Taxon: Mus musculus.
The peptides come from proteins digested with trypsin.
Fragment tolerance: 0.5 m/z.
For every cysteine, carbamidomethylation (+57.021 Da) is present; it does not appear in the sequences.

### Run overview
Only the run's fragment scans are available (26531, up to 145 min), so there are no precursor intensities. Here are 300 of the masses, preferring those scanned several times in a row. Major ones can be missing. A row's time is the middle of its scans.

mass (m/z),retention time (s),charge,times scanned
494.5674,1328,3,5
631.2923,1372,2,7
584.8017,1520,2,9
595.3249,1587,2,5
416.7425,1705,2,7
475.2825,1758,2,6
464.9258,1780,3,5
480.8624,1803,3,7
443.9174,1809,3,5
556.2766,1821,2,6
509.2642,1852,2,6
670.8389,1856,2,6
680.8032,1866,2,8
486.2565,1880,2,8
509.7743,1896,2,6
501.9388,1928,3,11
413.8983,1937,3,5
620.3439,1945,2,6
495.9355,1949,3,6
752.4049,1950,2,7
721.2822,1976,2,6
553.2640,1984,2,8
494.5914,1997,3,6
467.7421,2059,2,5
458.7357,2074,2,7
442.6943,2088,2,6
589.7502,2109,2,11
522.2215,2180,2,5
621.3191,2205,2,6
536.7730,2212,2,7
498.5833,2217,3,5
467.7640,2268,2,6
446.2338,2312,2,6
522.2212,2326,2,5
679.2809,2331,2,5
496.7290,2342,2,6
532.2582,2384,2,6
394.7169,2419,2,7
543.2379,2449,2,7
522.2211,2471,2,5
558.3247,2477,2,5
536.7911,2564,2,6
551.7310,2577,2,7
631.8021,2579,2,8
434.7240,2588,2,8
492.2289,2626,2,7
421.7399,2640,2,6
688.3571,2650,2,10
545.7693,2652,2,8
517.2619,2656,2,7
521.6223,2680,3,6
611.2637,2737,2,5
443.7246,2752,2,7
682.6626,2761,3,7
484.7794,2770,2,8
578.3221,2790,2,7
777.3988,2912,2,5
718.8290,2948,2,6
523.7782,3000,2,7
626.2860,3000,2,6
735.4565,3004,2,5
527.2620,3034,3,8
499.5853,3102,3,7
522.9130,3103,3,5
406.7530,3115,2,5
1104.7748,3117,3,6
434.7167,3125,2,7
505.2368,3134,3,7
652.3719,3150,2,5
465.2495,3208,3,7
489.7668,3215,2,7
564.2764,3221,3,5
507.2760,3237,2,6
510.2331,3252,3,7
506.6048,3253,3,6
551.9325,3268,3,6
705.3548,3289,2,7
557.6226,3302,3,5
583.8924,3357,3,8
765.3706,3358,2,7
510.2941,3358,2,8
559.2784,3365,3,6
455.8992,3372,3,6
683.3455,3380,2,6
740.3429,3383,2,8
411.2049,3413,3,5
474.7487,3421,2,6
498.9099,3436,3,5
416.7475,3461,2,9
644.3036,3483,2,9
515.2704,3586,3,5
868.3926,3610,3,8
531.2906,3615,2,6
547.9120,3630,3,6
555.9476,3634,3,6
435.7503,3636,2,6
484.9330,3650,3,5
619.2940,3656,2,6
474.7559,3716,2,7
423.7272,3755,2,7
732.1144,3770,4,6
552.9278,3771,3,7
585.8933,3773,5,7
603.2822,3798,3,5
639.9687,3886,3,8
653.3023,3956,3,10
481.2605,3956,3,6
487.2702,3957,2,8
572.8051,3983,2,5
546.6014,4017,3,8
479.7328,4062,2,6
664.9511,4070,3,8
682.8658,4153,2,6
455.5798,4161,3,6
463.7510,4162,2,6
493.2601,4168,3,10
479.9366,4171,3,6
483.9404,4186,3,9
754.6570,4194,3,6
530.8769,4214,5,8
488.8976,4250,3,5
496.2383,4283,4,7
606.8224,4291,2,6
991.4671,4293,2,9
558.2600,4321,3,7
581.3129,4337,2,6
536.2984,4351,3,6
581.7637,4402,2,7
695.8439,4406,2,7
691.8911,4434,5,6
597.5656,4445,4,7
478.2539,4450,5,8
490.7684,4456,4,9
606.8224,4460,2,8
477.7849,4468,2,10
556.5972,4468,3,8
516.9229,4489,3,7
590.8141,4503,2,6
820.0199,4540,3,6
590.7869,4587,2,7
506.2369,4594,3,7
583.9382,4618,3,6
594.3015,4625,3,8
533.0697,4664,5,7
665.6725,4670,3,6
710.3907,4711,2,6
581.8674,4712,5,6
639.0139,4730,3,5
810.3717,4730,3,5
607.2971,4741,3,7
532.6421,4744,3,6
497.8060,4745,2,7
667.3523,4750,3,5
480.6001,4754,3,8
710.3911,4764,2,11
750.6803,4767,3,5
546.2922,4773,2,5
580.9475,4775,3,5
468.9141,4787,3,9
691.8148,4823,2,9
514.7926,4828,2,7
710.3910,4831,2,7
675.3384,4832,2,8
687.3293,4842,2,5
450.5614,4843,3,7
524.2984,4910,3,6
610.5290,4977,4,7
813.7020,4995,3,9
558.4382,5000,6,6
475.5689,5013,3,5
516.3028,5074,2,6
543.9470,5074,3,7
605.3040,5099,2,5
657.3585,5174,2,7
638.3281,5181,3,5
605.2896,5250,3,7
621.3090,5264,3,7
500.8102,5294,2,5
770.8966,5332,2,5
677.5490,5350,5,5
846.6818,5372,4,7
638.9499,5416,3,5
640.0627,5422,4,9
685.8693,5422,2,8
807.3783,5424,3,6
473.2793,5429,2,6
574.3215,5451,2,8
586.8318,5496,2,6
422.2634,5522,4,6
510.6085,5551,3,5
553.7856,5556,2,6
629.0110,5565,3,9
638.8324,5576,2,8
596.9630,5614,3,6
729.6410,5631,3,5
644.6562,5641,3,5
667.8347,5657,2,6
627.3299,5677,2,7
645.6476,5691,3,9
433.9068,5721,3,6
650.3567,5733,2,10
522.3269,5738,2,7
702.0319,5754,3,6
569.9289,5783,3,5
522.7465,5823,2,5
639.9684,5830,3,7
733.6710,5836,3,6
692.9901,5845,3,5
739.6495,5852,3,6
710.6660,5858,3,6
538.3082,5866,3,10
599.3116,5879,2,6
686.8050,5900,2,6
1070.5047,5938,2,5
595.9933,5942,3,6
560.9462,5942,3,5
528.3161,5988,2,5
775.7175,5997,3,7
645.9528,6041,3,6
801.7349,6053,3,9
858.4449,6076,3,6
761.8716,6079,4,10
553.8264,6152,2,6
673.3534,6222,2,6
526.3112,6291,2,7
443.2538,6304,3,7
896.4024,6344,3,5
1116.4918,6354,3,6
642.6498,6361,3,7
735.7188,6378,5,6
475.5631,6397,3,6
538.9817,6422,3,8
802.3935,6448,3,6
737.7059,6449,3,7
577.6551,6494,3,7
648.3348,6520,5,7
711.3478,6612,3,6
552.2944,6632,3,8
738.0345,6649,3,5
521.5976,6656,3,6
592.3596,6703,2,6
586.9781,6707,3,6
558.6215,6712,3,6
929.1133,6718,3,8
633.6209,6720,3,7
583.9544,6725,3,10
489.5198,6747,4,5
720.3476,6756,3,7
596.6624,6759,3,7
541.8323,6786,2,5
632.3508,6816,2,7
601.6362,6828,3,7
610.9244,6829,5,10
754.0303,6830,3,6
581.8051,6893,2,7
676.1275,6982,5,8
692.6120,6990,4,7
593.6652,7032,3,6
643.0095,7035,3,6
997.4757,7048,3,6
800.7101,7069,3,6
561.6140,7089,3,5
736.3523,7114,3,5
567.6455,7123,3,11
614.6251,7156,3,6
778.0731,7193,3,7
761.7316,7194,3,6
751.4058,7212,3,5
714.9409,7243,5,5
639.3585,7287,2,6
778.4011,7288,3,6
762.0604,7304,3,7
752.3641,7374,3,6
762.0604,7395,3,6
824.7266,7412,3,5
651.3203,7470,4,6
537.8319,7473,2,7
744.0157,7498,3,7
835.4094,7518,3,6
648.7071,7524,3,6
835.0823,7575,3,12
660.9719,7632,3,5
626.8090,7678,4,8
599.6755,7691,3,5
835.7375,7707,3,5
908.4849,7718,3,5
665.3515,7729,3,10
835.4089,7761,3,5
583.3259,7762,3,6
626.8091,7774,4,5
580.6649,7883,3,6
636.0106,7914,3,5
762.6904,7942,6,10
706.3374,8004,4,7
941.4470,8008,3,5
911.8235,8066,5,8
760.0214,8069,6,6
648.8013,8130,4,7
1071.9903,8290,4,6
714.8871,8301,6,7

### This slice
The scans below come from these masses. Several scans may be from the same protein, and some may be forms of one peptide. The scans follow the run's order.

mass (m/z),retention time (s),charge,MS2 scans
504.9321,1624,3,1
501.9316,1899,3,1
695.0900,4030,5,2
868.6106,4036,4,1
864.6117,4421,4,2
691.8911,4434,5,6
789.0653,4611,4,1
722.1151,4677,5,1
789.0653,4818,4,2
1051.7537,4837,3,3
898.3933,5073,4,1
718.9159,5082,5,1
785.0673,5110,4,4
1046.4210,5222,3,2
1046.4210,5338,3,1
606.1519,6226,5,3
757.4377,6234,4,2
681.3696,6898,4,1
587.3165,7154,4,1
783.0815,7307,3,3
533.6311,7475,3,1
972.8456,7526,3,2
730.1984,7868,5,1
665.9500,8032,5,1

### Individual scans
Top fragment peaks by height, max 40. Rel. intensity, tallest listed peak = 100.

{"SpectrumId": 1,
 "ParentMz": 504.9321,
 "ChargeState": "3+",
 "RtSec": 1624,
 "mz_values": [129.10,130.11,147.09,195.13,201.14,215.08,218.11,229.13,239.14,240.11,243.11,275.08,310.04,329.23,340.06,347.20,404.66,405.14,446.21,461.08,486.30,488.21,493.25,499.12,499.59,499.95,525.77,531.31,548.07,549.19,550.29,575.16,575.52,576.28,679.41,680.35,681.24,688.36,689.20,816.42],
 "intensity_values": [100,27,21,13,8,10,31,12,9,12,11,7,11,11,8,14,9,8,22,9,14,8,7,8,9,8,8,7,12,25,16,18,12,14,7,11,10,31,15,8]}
Best hit: QKGHDMKIEVEAK
Estimated confidence: confident
Source protein: Pregnancy zone protein (Pzp, Q61838)
Explained peaks: 129.10: y1-H2O or b2^2; 147.09: y1; 201.14: y2-NH3; 218.11: y2; 229.13: a2; 239.14: b2-H2O; 240.11: b2-NH3; 347.20: y3; 446.21: y4; 499.12: precursor-H2O^3; 549.19: b5-NH3; 679.41: b6-H2O; 688.36: y6; 689.20: y6+i; 816.42: y7

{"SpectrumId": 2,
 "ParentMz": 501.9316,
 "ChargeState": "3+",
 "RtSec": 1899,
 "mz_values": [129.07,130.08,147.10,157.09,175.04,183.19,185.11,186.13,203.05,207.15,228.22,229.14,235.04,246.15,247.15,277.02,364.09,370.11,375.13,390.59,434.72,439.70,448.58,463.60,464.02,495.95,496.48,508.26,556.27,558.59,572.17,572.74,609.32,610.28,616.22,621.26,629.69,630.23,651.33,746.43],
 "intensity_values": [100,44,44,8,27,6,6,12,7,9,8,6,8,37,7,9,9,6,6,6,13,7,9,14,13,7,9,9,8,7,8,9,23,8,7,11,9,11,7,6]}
Best hit: DSGKKIEHSFEVK
Estimated confidence: confident
Source protein: Pregnancy zone protein (Pzp, Q61838)
Explained peaks: 129.07: y1-H2O; 147.10: y1; 175.04: a2; 185.11: b2-H2O; 203.05: b2; 228.22: y2-H2O; 246.15: y2; 370.11: b4-H2O; 375.13: y3; 434.72: y11^3; 448.58: b8^2; 463.60: y12^3; 556.27: b10-H2O^2; 609.32: y5; 610.28: y5+i; 621.26: b11-NH3^2 or b11-H2O^2; 630.23: b11^2; 651.33: y11^2; 746.43: y6

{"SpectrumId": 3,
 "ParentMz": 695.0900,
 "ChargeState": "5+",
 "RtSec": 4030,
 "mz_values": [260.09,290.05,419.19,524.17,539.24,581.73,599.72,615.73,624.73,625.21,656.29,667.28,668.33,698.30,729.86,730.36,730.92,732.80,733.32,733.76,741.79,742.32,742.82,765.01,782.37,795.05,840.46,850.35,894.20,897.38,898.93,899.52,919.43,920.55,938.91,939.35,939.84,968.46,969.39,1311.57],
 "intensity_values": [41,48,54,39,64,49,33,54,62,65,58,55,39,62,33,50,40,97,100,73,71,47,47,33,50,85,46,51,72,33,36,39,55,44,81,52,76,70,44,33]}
Best hit: YRSTCHNQNSM[+15.9949]SICEEFSQQADDKGCFR
Estimated confidence: confident
Source protein: Pregnancy zone protein (Pzp, Q61838)
Explained peaks: 539.24: y4; 624.73: b10^2; 656.29: y11^2; 667.28: y5; 698.30: b11^2; 729.86: y12^2; 741.79: b12^2; 782.37: y6; 897.38: y7; 919.43: b7; 938.91: y15^2; 968.46: y8; 969.39: y8+i; 1311.57: y11

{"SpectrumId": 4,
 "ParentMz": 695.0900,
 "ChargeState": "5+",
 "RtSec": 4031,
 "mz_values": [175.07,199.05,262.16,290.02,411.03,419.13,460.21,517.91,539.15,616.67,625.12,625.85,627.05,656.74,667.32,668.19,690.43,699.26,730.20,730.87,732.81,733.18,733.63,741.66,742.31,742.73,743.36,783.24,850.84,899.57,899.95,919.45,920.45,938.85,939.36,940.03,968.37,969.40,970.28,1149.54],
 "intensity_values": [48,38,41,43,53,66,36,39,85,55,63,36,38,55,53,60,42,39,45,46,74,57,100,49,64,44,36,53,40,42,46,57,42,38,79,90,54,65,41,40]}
Same precursor as scan 3 and at about the same time. Recurring here: that scan's b7, y4, y5, y8 and y15^2.
Best hit: YRSTCHNQNSM[+15.9949]SICEEFSQQADDKGCFR
Estimated confidence: fairly confident
Source protein: Pregnancy zone protein (Pzp, Q61838)
Explained peaks: 175.07: y1; 460.21: b7^2; 539.15: y4; 667.32: y5; 668.19: b5; 919.45: b7; 920.45: b7+i; 939.36: y15^2; 968.37: y8

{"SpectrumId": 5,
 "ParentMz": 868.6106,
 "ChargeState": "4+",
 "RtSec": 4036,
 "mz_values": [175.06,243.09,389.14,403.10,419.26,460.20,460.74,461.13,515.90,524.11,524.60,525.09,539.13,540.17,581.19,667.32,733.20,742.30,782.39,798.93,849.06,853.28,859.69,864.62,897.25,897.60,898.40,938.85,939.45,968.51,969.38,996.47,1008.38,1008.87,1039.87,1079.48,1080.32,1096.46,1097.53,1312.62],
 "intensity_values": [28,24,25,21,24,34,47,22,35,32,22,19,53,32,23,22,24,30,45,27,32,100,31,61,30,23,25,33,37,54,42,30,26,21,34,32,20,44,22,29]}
Same neutral mass as scan 3, in a different charge state and at about the same time. Recurring here: that scan's y4, y5, y6, y7, y8 and y15^2.
Best hit: YRSTCHNQNSM[+15.9949]SICEEFSQQADDKGCFR
Estimated confidence: fairly confident
Source protein: Pregnancy zone protein (Pzp, Q61838)
Explained peaks: 175.06: y1; 389.14: b3-H2O; 403.10: b6^2; 460.20: b7^2; 524.11: b8^2; 539.13: y4; 581.19: b9^2; 667.32: y5; 782.39: y6; 897.25: y7; 938.85: y15^2; 968.51: y8; 969.38: y8+i; 1096.46: y9; 1097.53: y9+i

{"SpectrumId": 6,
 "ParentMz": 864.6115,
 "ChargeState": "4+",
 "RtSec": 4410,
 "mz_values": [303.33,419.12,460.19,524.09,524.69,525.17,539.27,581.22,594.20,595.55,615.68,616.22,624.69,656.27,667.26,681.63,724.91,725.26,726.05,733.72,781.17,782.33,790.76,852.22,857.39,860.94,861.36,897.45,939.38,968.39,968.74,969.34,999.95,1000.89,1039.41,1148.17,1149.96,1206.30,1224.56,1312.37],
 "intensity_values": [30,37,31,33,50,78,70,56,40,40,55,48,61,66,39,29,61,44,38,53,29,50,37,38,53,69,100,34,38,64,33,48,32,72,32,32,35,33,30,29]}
Relative to scan 5, this peptide measures about 16.00 Da lighter. The peaks in common include that scan's b7^2, y4, y5, y6, y7 and y8.
Best hit: YRSTCHNQNSMSICEEFSQQADDKGCFR
Estimated confidence: confident
Source protein: Pregnancy zone protein (Pzp, Q61838)
Explained peaks: 460.19: b7^2; 539.27: y4; 624.69: b10^2; 667.26: y5; 733.72: b12^2; 781.17: b13-H2O^2 or b19-H2O^3; 782.33: y6; 897.45: y7; 939.38: y15^2; 968.39: y8; 1039.41: y17^2; 1148.17: y19^2; 1224.56: y10

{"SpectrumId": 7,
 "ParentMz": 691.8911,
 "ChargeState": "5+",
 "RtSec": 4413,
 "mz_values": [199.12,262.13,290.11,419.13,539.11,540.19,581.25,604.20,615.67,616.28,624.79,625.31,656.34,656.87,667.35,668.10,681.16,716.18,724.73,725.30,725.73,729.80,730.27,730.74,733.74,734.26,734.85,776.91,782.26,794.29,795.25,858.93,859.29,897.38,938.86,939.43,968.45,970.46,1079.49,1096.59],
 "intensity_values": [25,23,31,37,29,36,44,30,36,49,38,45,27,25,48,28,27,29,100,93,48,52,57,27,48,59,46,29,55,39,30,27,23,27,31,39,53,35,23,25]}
Same neutral mass as scan 6, in a different charge state and at about the same time. Shared peaks include scan 6's b10^2, b12^2, y4, y5, y6, y7 and y8.
Best hit: YRSTCHNQNSMSICEEFSQQADDKGCFR
Estimated confidence: confident
Source protein: Pregnancy zone protein (Pzp, Q61838)
Explained peaks: 539.11: y4; 581.25: b9^2; 624.79: b10^2; 656.34: y11^2; 667.35: y5; 729.80: y12^2; 733.74: b12^2; 782.26: y6; 858.93: y14^2; 897.38: y7; 938.86: y15^2; 968.45: y8; 1079.49: y9-NH3; 1096.59: y9

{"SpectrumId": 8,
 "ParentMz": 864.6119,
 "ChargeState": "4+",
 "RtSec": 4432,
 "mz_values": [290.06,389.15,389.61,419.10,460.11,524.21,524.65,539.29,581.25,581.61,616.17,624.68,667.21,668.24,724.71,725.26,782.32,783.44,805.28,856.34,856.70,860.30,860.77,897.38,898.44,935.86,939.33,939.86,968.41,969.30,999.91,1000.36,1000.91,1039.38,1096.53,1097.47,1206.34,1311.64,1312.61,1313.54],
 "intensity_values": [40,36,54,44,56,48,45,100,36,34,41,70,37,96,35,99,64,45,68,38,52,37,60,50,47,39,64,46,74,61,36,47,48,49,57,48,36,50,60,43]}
Same neutral mass as scan 7, at another charge and at about the same time. The peaks in common include that scan's y4, y5, y6, y7, y8, y9 and y15^2.
Best hit: YRSTCHNQNSMSICEEFSQQADDKGCFR
Estimated confidence: confident
Source protein: Pregnancy zone protein (Pzp, Q61838)
Explained peaks: 389.15: b3-H2O; 524.21: b8^2; 539.29: y4; 667.21: y5; 668.24: b5; 782.32: y6; 805.28: b6; 860.30: precursor-H2O^4; 897.38: y7; 939.33: y15^2; 968.41: y8; 1096.53: y9; 1097.47: y9+i; 1311.64: y11

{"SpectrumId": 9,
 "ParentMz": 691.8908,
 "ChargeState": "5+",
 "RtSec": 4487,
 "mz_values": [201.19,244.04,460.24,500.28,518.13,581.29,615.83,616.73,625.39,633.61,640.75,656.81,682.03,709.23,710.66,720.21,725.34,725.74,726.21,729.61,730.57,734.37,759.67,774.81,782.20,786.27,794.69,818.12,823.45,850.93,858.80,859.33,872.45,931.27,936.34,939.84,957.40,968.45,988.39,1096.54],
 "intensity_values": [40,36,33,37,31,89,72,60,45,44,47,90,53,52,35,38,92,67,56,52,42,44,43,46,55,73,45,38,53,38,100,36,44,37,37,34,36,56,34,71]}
The same neutral mass as scan 6, in a different charge state. The peaks in common include that scan's b7^2, y6 and y8.
Best hit: YRSTCHNQNSMSICEEFSQQADDKGCFR
Estimated confidence: fairly confident
Source protein: Pregnancy zone protein (Pzp, Q61838)
Explained peaks: 460.24: b7^2; 581.29: b9^2; 782.20: y6; 858.80: y14^2; 968.45: y8; 1096.54: y9

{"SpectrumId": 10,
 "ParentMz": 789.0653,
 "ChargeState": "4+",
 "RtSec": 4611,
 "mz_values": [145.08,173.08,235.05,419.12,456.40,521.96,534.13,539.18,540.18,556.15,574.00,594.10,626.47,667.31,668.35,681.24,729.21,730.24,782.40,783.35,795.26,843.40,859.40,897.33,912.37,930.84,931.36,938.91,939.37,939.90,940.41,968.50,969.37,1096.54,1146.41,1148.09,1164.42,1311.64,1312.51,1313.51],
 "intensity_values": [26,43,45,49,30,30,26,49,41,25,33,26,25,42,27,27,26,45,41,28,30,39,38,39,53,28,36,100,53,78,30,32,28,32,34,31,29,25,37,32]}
Best hit: STCHN[+0.9840]QNSM[+15.9949]SICEEFSQQADDKGCFR
Estimated confidence: doubtful
Other possibilities: STCHNQNSM[+15.9949]SICEEFSQ[+0.9840]QADDKGCFR (doubtful); STCHNQN[+0.9840]SM[+15.9949]SICEEFSQQADDKGCFR (doubtful); STCHNQ[+0.9840]NSM[+15.9949]SICEEFSQQADDKGCFR (doubtful)
Source protein: Pregnancy zone protein (Pzp, Q61838)
Explained peaks for the first candidate: 539.18: y4; 626.47: y15^3; 667.31: y5; 729.21: b6; 782.40: y6; 843.40: b7; 897.33: y7; 912.37: b8-H2O; 938.91: y15^2; 968.50: y8; 1096.54: y9; 1146.41: b10-H2O; 1164.42: b10; 1311.64: y11

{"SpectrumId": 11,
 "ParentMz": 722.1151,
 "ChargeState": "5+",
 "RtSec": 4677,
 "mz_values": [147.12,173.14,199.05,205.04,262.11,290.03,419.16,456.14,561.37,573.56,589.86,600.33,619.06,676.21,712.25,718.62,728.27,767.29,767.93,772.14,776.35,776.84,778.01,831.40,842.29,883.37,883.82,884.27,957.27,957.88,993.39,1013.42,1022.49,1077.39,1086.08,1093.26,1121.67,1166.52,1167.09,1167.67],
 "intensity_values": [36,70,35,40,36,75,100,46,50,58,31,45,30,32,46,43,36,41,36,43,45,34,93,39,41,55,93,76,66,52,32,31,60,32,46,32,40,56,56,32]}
Best hit: STCHNQNSM[+15.9949]SICEEFSQQADDKGCFRQVVK
Estimated confidence: confident
Source protein: Pregnancy zone protein (Pzp, Q61838)
Explained peaks: 147.12: y1; 600.33: b5; 619.06: y10^2; 728.27: b6; 776.35: y6; 778.01: y19^3; 842.29: b7; 883.82: y15^2; 957.27: y16^2; 993.39: y8; 1086.08: y18^2; 1093.26: b18^2; 1121.67: y9; 1166.52: y19^2

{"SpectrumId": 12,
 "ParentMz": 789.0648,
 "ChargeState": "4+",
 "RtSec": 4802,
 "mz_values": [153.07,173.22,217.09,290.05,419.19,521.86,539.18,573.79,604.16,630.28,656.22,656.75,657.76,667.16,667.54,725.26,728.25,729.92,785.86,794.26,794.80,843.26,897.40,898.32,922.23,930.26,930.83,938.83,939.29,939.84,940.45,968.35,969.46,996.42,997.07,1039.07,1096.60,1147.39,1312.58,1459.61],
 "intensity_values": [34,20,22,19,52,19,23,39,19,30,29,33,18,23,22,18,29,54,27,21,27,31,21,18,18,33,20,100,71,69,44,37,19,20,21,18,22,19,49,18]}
Relative to scan 5, this peptide measures about 318.18 Da lighter. The peaks in common include scan 5's y4, y5, y7, y8, y9 and y15^2.
Best hit: STCHNQN[+0.9840]SM[+15.9949]SICEEFSQQADDKGCFR
Estimated confidence: leaning
Other possibilities: STCHN[+0.9840]QNSM[+15.9949]SICEEFSQQADDKGCFR (doubtful)
Source protein: Pregnancy zone protein (Pzp, Q61838)
Explained peaks for the first candidate: 539.18: y4; 656.75: y11^2; 667.16: y5; 728.25: b6; 729.92: y12^2; 794.80: y13^2; 843.26: b7; 897.40: y7; 922.23: b15^2; 930.26: b8; 938.83: y15^2; 968.35: y8; 969.46: y8+i; 1039.07: y17^2; 1096.60: y9

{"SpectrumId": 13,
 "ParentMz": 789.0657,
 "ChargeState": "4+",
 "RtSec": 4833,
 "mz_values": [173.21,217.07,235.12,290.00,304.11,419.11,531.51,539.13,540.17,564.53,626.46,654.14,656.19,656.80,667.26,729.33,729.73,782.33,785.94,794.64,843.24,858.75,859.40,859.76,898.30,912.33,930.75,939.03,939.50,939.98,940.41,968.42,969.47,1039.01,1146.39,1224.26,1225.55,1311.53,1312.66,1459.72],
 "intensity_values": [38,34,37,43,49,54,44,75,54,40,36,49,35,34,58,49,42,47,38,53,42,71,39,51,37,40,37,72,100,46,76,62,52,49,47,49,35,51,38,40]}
Best hit: STCHN[+0.9840]QNSM[+15.9949]SICEEFSQQADDKGCFR
Estimated confidence: tentative
Other possibilities: STCHNQN[+0.9840]SM[+15.9949]SICEEFSQQADDKGCFR (doubtful); STCHNQ[+0.9840]NSM[+15.9949]SICEEFSQQADDKGCFR (doubtful)
Source protein: Pregnancy zone protein (Pzp, Q61838)
Explained peaks for the first candidate: 304.11: y2-H2O; 539.13: y4; 626.46: y15^3; 667.26: y5; 729.33: b6; 782.33: y6; 794.64: y13^2; 843.24: b7; 858.75: y14^2; 912.33: b8-H2O; 939.03: y15^2; 968.42: y8; 1039.01: y17^2; 1146.39: b10-H2O; 1311.53: y11; 1312.66: y11+i

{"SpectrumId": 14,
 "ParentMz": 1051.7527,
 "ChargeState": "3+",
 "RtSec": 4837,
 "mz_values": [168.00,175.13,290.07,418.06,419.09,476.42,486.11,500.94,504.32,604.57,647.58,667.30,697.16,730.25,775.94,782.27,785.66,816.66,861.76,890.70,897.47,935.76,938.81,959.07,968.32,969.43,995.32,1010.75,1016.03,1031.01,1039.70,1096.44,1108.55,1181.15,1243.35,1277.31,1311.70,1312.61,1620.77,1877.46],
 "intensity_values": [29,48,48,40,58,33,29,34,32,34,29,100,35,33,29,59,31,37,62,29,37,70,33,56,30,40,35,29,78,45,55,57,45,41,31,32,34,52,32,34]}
Best hit: STCHNQN[+0.9840]SM[+15.9949]SICEEFSQQADDKGCFR
Estimated confidence: doubtful
Other possibilities: STCHN[+0.9840]QNSM[+15.9949]SICEEFSQQADDKGCFR (doubtful); STCHNQ[+0.9840]NSM[+15.9949]SICEEFSQQADDKGCFR (doubtful); STCHNQNSM[+15.9949]SICEEFSQ[+0.9840]QADDKGCFR (doubtful)
Source protein: Pregnancy zone protein (Pzp, Q61838), if the peptide is right
Explained peaks for the first candidate: 175.13: y1; 486.11: b4; 647.58: y11-H2O^2; 667.30: y5; 782.27: y6; 897.47: y7; 935.76: y23^3; 938.81: y15^2; 968.32: y8; 995.32: y16^2; 1096.44: y9; 1277.31: y21^2 or b11; 1311.70: y11

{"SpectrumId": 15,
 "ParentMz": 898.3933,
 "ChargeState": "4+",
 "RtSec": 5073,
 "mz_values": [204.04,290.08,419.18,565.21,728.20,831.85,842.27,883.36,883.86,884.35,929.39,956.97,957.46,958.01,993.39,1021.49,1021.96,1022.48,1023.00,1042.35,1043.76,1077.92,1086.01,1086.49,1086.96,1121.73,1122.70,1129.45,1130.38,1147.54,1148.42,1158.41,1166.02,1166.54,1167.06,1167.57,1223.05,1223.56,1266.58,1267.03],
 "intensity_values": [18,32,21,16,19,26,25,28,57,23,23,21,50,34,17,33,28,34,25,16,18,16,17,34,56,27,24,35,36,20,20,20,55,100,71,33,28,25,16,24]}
Relative to scan 11, the neutral mass is about 16.00 Da lighter. Shared peaks include scan 11's b6, b7, y8, y9, y15^2, y18^2 and y19^2.
Best hit: STCHNQNSMSICEEFSQQADDKGCFRQVVK
Estimated confidence: fairly confident
Source protein: Pregnancy zone protein (Pzp, Q61838)
Explained peaks: 728.20: b6; 842.27: b7; 883.86: y15^2; 929.39: b8; 956.97: b16^2 or y16^2; 993.39: y8; 1021.96: y17^2; 1042.35: b9-H2O; 1086.49: y18^2; 1121.73: y9; 1122.70: y9+i; 1129.45: b10-H2O; 1130.38: b10-NH3; 1147.54: b10; 1166.02: y19^2; 1223.05: y20^2; 1266.58: y21^2

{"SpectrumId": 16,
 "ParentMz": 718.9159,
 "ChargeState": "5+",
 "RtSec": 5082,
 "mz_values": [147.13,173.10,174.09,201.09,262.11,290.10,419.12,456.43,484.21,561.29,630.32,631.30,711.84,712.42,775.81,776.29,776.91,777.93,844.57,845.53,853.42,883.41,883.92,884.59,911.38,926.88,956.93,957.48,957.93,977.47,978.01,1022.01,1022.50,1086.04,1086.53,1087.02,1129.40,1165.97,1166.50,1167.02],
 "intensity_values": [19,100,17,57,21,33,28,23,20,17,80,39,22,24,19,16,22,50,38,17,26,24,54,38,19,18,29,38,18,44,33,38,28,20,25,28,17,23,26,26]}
The same neutral mass as scan 15, at another charge and at about the same time. The peaks in common include that scan's y15^2, y18^2 and y19^2.
Best hit: STCHNQNSMSICEEFSQQADDKGCFRQVVK
Estimated confidence: fairly confident
Source protein: Pregnancy zone protein (Pzp, Q61838)
Explained peaks: 147.13: y1; 173.10: y3^2; 561.29: y9^2; 711.84: y12^2; 776.29: y6 or y13^2; 777.93: y19^3; 844.57: y21^3; 883.92: y15^2; 911.38: b8-H2O or y23-H2O^3; 956.93: b16^2 or y16^2; 1086.04: y18^2; 1129.40: b10-H2O; 1166.50: y19^2

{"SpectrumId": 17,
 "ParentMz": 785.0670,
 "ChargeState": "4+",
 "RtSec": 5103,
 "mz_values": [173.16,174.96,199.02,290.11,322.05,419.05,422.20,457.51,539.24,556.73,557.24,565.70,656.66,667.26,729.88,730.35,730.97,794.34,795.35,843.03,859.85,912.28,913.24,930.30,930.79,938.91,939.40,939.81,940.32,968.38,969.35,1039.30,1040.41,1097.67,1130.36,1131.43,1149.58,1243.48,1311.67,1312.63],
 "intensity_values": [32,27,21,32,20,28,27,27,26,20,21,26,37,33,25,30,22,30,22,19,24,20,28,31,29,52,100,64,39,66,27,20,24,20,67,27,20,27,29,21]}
Best hit: STCHNQN[+0.9840]SMSICEEFSQQADDKGCFR
Estimated confidence: tentative
Other possibilities: STCHN[+0.9840]QNSMSICEEFSQQADDKGCFR (doubtful); STCHNQ[+0.9840]NSMSICEEFSQQADDKGCFR (doubtful)
Source protein: Pregnancy zone protein (Pzp, Q61838)
Explained peaks for the first candidate: 174.96: y1 or b3^2; 322.05: y2; 422.20: b7^2; 539.24: y4; 667.26: y5; 729.88: y12^2; 794.34: y13^2; 912.28: b8-H2O; 913.24: b8-NH3; 930.30: b8; 938.91: y15^2; 968.38: y8; 969.35: y8+i; 1039.30: y17^2; 1130.36: b10-H2O; 1131.43: b10-H2O+i; 1243.48: b11-H2O; 1311.67: y11; 1312.63: y11+i

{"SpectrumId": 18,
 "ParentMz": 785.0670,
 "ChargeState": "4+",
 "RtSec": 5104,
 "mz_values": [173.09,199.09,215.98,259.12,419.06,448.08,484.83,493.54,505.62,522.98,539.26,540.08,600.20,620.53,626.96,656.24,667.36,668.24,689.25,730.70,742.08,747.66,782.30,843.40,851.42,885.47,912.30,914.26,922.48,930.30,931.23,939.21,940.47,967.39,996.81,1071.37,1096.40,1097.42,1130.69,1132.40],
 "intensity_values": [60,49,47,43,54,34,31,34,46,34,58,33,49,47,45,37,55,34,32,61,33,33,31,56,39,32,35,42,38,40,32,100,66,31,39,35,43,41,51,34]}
Relative to scan 6, this peptide measures about 318.18 Da lighter. The peaks in common include scan 6's y4, y5, y6 and y15^2.
Best hit: STCHNQN[+0.9840]SMSICEEFSQQADDKGCFR
Estimated confidence: leaning
Other possibilities: STCHNQ[+0.9840]NSMSICEEFSQQADDKGCFR (doubtful); STCHN[+0.9840]QNSMSICEEFSQQADDKGCFR (doubtful)
Source protein: Pregnancy zone protein (Pzp, Q61838)
Explained peaks for the first candidate: 484.83: y8^2; 539.26: y4; 600.20: b5; 667.36: y5; 782.30: y6; 843.40: b7; 912.30: b8-H2O; 914.26: b15^2; 930.30: b8; 939.21: y15^2; 1096.40: y9

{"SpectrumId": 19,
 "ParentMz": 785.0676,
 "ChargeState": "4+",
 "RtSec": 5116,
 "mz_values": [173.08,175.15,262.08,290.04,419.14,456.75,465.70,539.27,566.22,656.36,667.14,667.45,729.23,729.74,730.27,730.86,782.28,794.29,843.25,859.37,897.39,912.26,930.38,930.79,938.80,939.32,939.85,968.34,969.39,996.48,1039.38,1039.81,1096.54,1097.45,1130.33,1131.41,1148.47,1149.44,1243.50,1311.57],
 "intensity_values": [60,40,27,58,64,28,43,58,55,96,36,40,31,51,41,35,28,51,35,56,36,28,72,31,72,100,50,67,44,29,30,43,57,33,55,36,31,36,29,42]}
Against scan 6, this peptide measures about 318.18 Da lighter. The peaks in common include scan 6's y4, y5, y6, y7, y8 and y17^2. Moved by the same mass, divided by the ion's charge: that scan's b10^2 to 465.70 (b8^2 here).
Best hit: STCHN[+0.9840]QNSMSICEEFSQQADDKGCFR
Estimated confidence: tentative
Other possibilities: STCHNQ[+0.9840]NSMSICEEFSQQADDKGCFR (doubtful); STCHNQN[+0.9840]SMSICEEFSQQADDKGCFR (doubtful)
Source protein: Pregnancy zone protein (Pzp, Q61838)
Explained peaks for the first candidate: 175.15: y1; 456.75: b8-H2O^2; 465.70: b8^2; 539.27: y4; 656.36: y11^2; 667.45: y5; 729.23: b6; 782.28: y6; 794.29: y13^2; 843.25: b7; 897.39: y7; 912.26: b8-H2O; 930.38: b8; 930.79: y23^3; 938.80: y15^2; 968.34: y8; 969.39: y8+i; 1039.38: y17^2; 1096.54: y9; 1097.45: y9+i; 1148.47: b10; 1243.50: b11-H2O; 1311.57: y11

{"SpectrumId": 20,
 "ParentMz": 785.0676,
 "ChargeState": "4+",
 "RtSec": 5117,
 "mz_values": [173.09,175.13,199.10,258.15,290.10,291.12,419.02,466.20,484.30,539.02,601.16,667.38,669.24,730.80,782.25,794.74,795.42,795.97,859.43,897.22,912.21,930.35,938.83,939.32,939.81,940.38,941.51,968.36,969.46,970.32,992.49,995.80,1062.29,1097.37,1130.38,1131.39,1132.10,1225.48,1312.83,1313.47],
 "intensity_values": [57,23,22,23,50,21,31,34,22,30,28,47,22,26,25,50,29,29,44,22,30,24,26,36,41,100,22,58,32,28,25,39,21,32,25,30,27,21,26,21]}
Against scan 6, this peptide measures about 318.18 Da lighter. Shared peaks include that scan's y4, y5, y6, y7, y8 and y15^2.
Best hit: STCHNQNSMSICEEFSQQ[+0.9840]ADDKGCFR
Estimated confidence: leaning
Other possibilities: STCHNQNSMSICEEFSQ[+0.9840]QADDKGCFR (doubtful); STCHN[+0.9840]QNSMSICEEFSQQADDKGCFR (doubtful)
Source protein: Pregnancy zone protein (Pzp, Q61838)
Explained peaks for the first candidate: 175.13: y1; 539.02: y4; 667.38: y5; 782.25: y6; 794.74: y13^2; 859.43: y14^2; 897.22: y7; 912.21: b8-NH3; 930.35: y15-H2O^2 or y23^3; 939.81: y15^2; 968.36: y8; 969.46: y8+i; 995.80: y16^2; 1097.37: y9; 1130.38: b10-NH3; 1225.48: y10

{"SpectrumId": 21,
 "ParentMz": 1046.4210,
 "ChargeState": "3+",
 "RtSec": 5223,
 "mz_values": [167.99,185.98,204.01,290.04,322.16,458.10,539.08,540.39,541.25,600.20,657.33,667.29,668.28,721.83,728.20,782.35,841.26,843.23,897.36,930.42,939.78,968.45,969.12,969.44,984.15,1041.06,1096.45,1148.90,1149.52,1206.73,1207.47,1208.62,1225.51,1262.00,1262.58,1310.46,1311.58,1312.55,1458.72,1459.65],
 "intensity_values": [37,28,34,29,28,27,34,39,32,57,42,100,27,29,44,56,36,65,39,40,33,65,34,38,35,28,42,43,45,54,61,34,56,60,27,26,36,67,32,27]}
Compared with scan 6, this peptide measures about 318.18 Da lighter. The peaks in common include that scan's y4, y5, y6, y7 and y8.
Best hit: STCHNQN[+0.9840]SMSICEEFSQQADDKGCFR
Estimated confidence: leaning
Other possibilities: STCHNQNSMSICEEFSQ[+0.9840]QADDKGCFR (doubtful)
Source protein: Pregnancy zone protein (Pzp, Q61838)
Explained peaks for the first candidate: 322.16: y2; 458.10: a4; 539.08: y4; 600.20: b5; 667.29: y5; 668.28: y5+i; 728.20: b6; 782.35: y6; 843.23: b7; 897.36: y7; 930.42: b8 or y23^3; 968.45: y8; 1096.45: y9; 1311.58: y11; 1458.72: y12; 1459.65: y12+i

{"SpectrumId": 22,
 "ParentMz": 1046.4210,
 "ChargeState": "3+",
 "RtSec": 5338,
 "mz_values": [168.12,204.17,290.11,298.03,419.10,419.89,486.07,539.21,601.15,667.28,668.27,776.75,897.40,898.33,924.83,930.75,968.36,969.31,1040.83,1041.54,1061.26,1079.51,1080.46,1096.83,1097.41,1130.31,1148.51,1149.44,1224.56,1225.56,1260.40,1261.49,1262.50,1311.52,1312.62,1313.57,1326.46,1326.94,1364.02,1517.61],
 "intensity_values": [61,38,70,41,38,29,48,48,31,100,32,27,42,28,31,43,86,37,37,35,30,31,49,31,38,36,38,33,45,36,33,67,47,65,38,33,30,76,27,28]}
Relative to scan 6, this peptide measures about 318.18 Da lighter. Shared peaks include that scan's y4, y5, y7, y8 and y10.
Best hit: STCHN[+0.9840]QNSMSICEEFSQQADDKGCFR
Estimated confidence: fairly confident
Other possibilities: STCHNQN[+0.9840]SMSICEEFSQQADDKGCFR (doubtful)
Source protein: Pregnancy zone protein (Pzp, Q61838)
Explained peaks for the first candidate: 486.07: b4; 539.21: y4; 601.15: b5; 667.28: y5; 668.27: y5+i; 897.40: y7; 898.33: y7+i; 930.75: y23^3; 968.36: y8; 969.31: y8+i; 1061.26: b9; 1224.56: y10; 1225.56: y10+i; 1261.49: b11; 1262.50: b11+i; 1311.52: y11; 1312.62: y11+i; 1326.94: y22^2

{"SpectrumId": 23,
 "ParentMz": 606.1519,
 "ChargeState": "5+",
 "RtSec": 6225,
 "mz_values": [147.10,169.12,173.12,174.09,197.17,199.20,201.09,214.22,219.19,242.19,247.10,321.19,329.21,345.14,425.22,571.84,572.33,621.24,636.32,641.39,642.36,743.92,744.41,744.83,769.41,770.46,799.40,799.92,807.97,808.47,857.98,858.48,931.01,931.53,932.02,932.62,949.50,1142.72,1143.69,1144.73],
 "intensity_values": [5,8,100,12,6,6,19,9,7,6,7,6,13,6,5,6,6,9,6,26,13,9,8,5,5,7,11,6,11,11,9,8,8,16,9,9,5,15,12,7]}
Best hit: SIQIIKAESPVFVQTDKPIYKPGQIVK
Estimated confidence: fairly confident
Source protein: Pregnancy zone protein (Pzp, Q61838)
Explained peaks: 147.10: y1; 173.12: a2; 201.09: b2; 321.19: y6^2; 329.21: b3; 425.22: b4-NH3; 571.84: y10^2; 621.24: y16^3; 641.39: y6; 642.36: y6+i; 743.92: y13^2; 769.41: y7; 807.97: y14^2; 857.98: y15^2; 931.53: y16^2; 932.62: y8; 1142.72: y10; 1143.69: y10+i

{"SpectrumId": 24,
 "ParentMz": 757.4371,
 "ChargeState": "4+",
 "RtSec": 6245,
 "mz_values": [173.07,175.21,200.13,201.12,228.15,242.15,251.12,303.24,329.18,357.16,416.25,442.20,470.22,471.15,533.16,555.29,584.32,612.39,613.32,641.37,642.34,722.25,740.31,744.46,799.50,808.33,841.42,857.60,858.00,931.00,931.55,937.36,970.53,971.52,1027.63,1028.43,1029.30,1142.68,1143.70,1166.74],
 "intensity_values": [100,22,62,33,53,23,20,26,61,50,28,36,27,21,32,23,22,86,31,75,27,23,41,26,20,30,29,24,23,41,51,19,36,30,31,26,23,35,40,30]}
Same neutral mass as scan 23, in a different charge state and at about the same time. The peaks in common include that scan's b3, y6, y10, y14^2 and y15^2.
Best hit: SIQIIKAESPVFVQTDKPIYKPGQIVK
Estimated confidence: fairly confident
Source protein: Pregnancy zone protein (Pzp, Q61838)
Explained peaks: 173.07: a2; 228.15: y2-H2O; 329.18: b3; 442.20: b4 or b8^2; 470.22: y4-NH3; 555.29: b5; 584.32: b11^2; 641.37: y6; 642.34: y6+i; 808.33: y14^2; 857.60: y15^2; 931.00: y16^2; 970.53: b9; 1027.63: y9-H2O; 1142.68: y10; 1166.74: b11

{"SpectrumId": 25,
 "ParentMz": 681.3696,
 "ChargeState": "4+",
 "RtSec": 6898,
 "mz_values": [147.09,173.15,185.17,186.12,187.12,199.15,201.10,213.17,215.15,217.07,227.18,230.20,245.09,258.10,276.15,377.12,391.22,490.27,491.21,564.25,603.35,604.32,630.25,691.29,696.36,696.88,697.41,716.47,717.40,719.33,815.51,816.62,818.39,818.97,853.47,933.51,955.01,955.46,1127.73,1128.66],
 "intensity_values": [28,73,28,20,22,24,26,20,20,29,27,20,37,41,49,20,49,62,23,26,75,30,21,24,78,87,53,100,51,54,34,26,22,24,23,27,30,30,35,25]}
Best hit: FTKVNTNYRPGLPFSGQVLLVDEK
Estimated confidence: fairly confident
Source protein: Pregnancy zone protein (Pzp, Q61838)
Explained peaks: 147.09: y1; 276.15: y2; 377.12: b3; 391.22: y3; 490.27: y4; 491.21: y4+i; 603.35: y5; 604.32: y5+i; 691.29: b6; 696.36: b12^2; 716.47: y6; 717.40: y6+i; 815.51: y7; 818.39: b14^2

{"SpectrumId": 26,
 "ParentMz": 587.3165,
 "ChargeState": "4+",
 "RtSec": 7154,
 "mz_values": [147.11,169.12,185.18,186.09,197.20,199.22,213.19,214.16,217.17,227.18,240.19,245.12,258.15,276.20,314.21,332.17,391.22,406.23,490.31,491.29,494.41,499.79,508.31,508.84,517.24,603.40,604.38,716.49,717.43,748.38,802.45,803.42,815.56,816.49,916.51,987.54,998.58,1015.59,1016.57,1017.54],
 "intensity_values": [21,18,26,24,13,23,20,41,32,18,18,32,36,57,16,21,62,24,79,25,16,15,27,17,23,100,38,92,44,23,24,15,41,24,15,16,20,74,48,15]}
Relative to scan 25, the neutral mass is about 376.21 Da lighter. Shared peaks include scan 25's y1, y2, y3, y4, y5, y6 and y7. Moved by the same mass, divided by the ion's charge: scan 25's b12^2 to 508.31 (b9^2 here).
Best hit: VNTNYRPGLPFSGQVLLVDEK
Estimated confidence: confident
Source protein: Pregnancy zone protein (Pzp, Q61838)
Explained peaks: 147.11: y1; 197.20: b2-NH3; 214.16: b2; 258.15: y2-H2O; 276.20: y2; 391.22: y3; 490.31: y4; 491.29: y4+i; 508.31: b9^2; 603.40: y5; 604.38: y5+i; 716.49: y6; 717.43: y6+i; 748.38: b6; 815.56: y7; 816.49: y7+i; 987.54: a9; 998.58: b9-NH3; 1015.59: b9

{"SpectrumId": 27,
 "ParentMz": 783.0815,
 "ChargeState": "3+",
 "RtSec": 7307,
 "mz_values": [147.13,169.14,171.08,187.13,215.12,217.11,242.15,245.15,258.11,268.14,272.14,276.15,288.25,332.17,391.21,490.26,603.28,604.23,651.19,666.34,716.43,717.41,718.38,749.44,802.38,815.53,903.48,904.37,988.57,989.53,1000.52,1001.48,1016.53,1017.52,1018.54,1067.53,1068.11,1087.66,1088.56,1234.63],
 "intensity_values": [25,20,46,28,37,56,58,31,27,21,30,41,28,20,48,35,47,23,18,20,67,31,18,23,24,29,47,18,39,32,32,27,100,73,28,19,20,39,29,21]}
Against scan 26, this peptide measures about 0.99 Da heavier. Shared peaks include that scan's y1, y2, y3, y4, y5, y6 and y7.
Best hit: VN[+0.9840]TNYRPGLPFSGQVLLVDEK
Estimated confidence: fairly confident
Other possibilities: VNTN[+0.9840]YRPGLPFSGQVLLVDEK (doubtful)
Source protein: Pregnancy zone protein (Pzp, Q61838)
Explained peaks for the first candidate: 147.13: y1; 187.13: a2; 215.12: b2; 258.11: y2-H2O; 276.15: y2; 288.25: a3; 391.21: y3; 490.26: y4; 603.28: y5; 604.23: y5+i; 666.34: y12^2; 716.43: y6; 717.41: y6+i; 749.44: b6; 815.53: y7; 903.48: b8; 904.37: b8+i; 988.57: a9; 1000.52: y9; 1016.53: b9 or y18^2; 1067.53: y19^2; 1087.66: y10; 1088.56: y10+i; 1234.63: y11

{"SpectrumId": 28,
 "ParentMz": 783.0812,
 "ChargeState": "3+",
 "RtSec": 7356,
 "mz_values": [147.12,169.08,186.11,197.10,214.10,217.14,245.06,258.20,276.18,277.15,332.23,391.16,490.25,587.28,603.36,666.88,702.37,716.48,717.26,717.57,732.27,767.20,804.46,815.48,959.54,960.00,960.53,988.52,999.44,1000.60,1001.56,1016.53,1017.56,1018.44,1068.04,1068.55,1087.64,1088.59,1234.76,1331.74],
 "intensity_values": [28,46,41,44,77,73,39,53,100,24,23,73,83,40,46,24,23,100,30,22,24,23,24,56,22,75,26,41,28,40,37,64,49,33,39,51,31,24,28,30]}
Same precursor as scan 27. A modification may sit on another residue here, which would move the fragments between the two sites. The peaks in common include scan 27's y3, y4, y5, y6, y7, y9, y10 and y11.
Best hit: VNTN[+0.9840]YRPGLPFSGQVLLVDEK
Estimated confidence: fairly confident
Source protein: Pregnancy zone protein (Pzp, Q61838)
Explained peaks: 147.12: y1; 186.11: a2; 197.10: b2-NH3; 214.10: b2; 258.20: y2-H2O; 276.18: y2; 391.16: y3; 490.25: y4; 603.36: y5; 716.48: y6; 732.27: b6-NH3; 767.20: b14^2; 815.48: y7; 960.00: y17^2; 999.44: b9-NH3; 1000.60: y9; 1016.53: b9; 1017.56: b9+i; 1068.04: y19^2; 1087.64: y10; 1088.59: y10+i; 1234.76: y11; 1331.74: y12

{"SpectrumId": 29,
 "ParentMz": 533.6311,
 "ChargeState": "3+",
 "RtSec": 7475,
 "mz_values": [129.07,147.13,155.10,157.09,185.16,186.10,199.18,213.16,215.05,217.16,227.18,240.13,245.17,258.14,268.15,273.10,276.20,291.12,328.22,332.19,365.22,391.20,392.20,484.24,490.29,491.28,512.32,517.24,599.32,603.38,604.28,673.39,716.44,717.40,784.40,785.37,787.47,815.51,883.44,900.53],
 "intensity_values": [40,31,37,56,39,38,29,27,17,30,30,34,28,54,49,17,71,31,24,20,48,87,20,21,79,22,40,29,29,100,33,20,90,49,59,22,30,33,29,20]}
Relative to scan 26, the neutral mass is about 747.37 Da lighter. Shared peaks include scan 26's y1, y2, y3, y4, y5, y6 and y7. Shifted by that mass: scan 26's b9 to 268.15 (b3 here).
Best hit: PGLPFSGQVLLVDEK
Estimated confidence: confident
Source protein: Pregnancy zone protein (Pzp, Q61838)
Explained peaks: 129.07: y1-H2O; 147.13: y1; 155.10: b2; 240.13: a3; 268.15: b3; 276.20: y2; 365.22: b4; 391.20: y3; 392.20: y3+i; 484.24: a5; 490.29: y4; 491.28: y4+i; 512.32: b5; 599.32: b6; 603.38: y5; 604.28: y5+i; 716.44: y6; 717.40: y6+i; 784.40: b8; 785.37: b8+i; 815.51: y7; 883.44: b9

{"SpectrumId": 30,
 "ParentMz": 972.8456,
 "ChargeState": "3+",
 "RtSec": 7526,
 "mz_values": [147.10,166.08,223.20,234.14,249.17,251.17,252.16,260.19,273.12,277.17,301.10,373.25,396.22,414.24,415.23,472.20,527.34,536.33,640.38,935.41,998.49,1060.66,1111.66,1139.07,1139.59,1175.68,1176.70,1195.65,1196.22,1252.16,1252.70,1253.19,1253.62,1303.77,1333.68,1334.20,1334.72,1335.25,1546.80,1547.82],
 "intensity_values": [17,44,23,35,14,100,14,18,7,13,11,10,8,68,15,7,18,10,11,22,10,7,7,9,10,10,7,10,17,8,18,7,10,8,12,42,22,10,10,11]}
Best hit: IHYLLNEDIMKNEKDLTFYYLIK
Estimated confidence: confident
Source protein: Pregnancy zone protein (Pzp, Q61838)
Explained peaks: 147.10: y1; 223.20: a2; 251.17: b2; 260.19: y2; 373.25: y3; 396.22: b3-H2O; 414.24: b3; 415.23: b3+i; 527.34: b4; 536.33: y4; 640.38: b5; 935.41: y22^3; 998.49: b8; 1060.66: y8; 1111.66: b9; 1139.07: y18^2; 1175.68: y9; 1176.70: y9+i; 1195.65: y19^2; 1252.16: y20^2; 1303.77: y10; 1333.68: y21^2; 1546.80: y12; 1547.82: y12+i

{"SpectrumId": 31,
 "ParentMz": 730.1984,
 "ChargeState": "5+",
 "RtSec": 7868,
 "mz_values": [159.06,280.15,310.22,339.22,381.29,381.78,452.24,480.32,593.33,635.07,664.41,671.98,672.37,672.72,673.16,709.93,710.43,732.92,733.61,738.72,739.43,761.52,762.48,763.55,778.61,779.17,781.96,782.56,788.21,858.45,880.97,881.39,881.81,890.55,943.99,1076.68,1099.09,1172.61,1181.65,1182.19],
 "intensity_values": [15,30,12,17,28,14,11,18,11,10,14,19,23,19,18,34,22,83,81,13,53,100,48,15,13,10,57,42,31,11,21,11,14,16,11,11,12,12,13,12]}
Best hit: NRIFQWQNIHLAGGLHQLSFPLSVEPALGIYK
Estimated confidence: fairly confident
Source protein: Pregnancy zone protein (Pzp, Q61838)
Explained peaks: 159.06: immonium W; 310.22: y2; 381.29: y7^2; 480.32: y4; 593.33: y5; 664.41: y6; 672.37: b17^3; 761.52: y7; 762.48: y7+i; 788.21: b20^3; 890.55: y8; 943.99: b16^2; 1076.68: y10

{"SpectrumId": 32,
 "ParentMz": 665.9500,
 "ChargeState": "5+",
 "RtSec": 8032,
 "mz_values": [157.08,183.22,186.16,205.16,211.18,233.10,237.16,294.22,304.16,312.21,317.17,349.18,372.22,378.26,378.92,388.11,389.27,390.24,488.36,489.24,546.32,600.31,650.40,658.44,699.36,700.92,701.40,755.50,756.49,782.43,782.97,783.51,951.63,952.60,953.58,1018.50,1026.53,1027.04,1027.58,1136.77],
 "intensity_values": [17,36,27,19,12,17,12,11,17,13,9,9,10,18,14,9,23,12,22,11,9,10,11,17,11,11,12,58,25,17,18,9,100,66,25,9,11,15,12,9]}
Best hit: TMAFLEEELPITACGVYTYGKPVPGLVTLR
Estimated confidence: fairly confident
Source protein: Pregnancy zone protein (Pzp, Q61838)
Explained peaks: 157.08: y1-H2O; 205.16: a2; 233.10: b2; 304.16: b3; 372.22: y3-NH3; 378.26: y7^2; 389.27: y3; 488.36: y4; 546.32: b5-H2O; 650.40: y12^2; 658.44: y6; 700.92: y13^2; 755.50: y7; 756.49: y7+i; 782.43: y14^2; 951.63: y9; 952.60: y9+i; 1027.04: y19^2; 1136.77: y11

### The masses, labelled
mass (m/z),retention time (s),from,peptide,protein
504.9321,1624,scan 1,QKGHDMKIEVEAK,Pzp
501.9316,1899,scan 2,DSGKKIEHSFEVK,Pzp
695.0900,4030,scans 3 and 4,YRSTCHNQNSM[+15.9949]SICEEFSQQADDKGCFR,Pzp
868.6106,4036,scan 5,YRSTCHNQNSM[+15.9949]SICEEFSQQADDKGCFR,Pzp
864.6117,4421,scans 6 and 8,YRSTCHNQNSMSICEEFSQQADDKGCFR,Pzp
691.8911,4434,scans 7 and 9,YRSTCHNQNSMSICEEFSQQADDKGCFR,Pzp
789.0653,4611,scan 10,STCHN[+0.9840]QNSM[+15.9949]SICEEFSQQADDKGCFR (site uncertain),Pzp
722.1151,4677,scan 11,STCHNQNSM[+15.9949]SICEEFSQQADDKGCFRQVVK,Pzp
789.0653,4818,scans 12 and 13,STCHNQN[+0.9840]SM[+15.9949]SICEEFSQQADDKGCFR (site uncertain),Pzp
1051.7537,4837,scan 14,STCHNQN[+0.9840]SM[+15.9949]SICEEFSQQADDKGCFR (only a guess),"Pzp, if the peptide is right"
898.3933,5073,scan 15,STCHNQNSMSICEEFSQQADDKGCFRQVVK,Pzp
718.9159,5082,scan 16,STCHNQNSMSICEEFSQQADDKGCFRQVVK,Pzp
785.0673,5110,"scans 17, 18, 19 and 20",STCHNQNSMSICEEFSQQ[+0.9840]ADDKGCFR (site uncertain),Pzp
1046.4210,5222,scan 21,STCHNQN[+0.9840]SMSICEEFSQQADDKGCFR (site uncertain),Pzp
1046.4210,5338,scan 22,STCHN[+0.9840]QNSMSICEEFSQQADDKGCFR (site uncertain),Pzp
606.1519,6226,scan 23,SIQIIKAESPVFVQTDKPIYKPGQIVK,Pzp
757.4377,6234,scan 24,SIQIIKAESPVFVQTDKPIYKPGQIVK,Pzp
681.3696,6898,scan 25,FTKVNTNYRPGLPFSGQVLLVDEK,Pzp
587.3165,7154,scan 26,VNTNYRPGLPFSGQVLLVDEK,Pzp
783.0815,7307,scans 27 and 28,VN[+0.9840]TNYRPGLPFSGQVLLVDEK (site uncertain),Pzp
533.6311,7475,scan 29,PGLPFSGQVLLVDEK,Pzp
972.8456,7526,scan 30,IHYLLNEDIMKNEKDLTFYYLIK,Pzp
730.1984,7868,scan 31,NRIFQWQNIHLAGGLHQLSFPLSVEPALGIYK,Pzp
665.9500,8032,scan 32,TMAFLEEELPITACGVYTYGKPVPGLVTLR,Pzp

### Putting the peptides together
- Scans 1, 2, 3, 4, 5, 6, 7, 8, 9, 10, 11, 12, 13, 15, 16, 17, 18, 19, 20, 21, 22, 23, 24, 25, 26, 27, 28, 29, 30, 31 and 32: 12 peptides of Pregnancy zone protein (Pzp, Q61838). These scans cover residues 117-143, 171-202, 208-220, 236-265, 273-304, 312-324, 351-374 and 477-499 of its 1495 residues. Scan 14 may belong here too.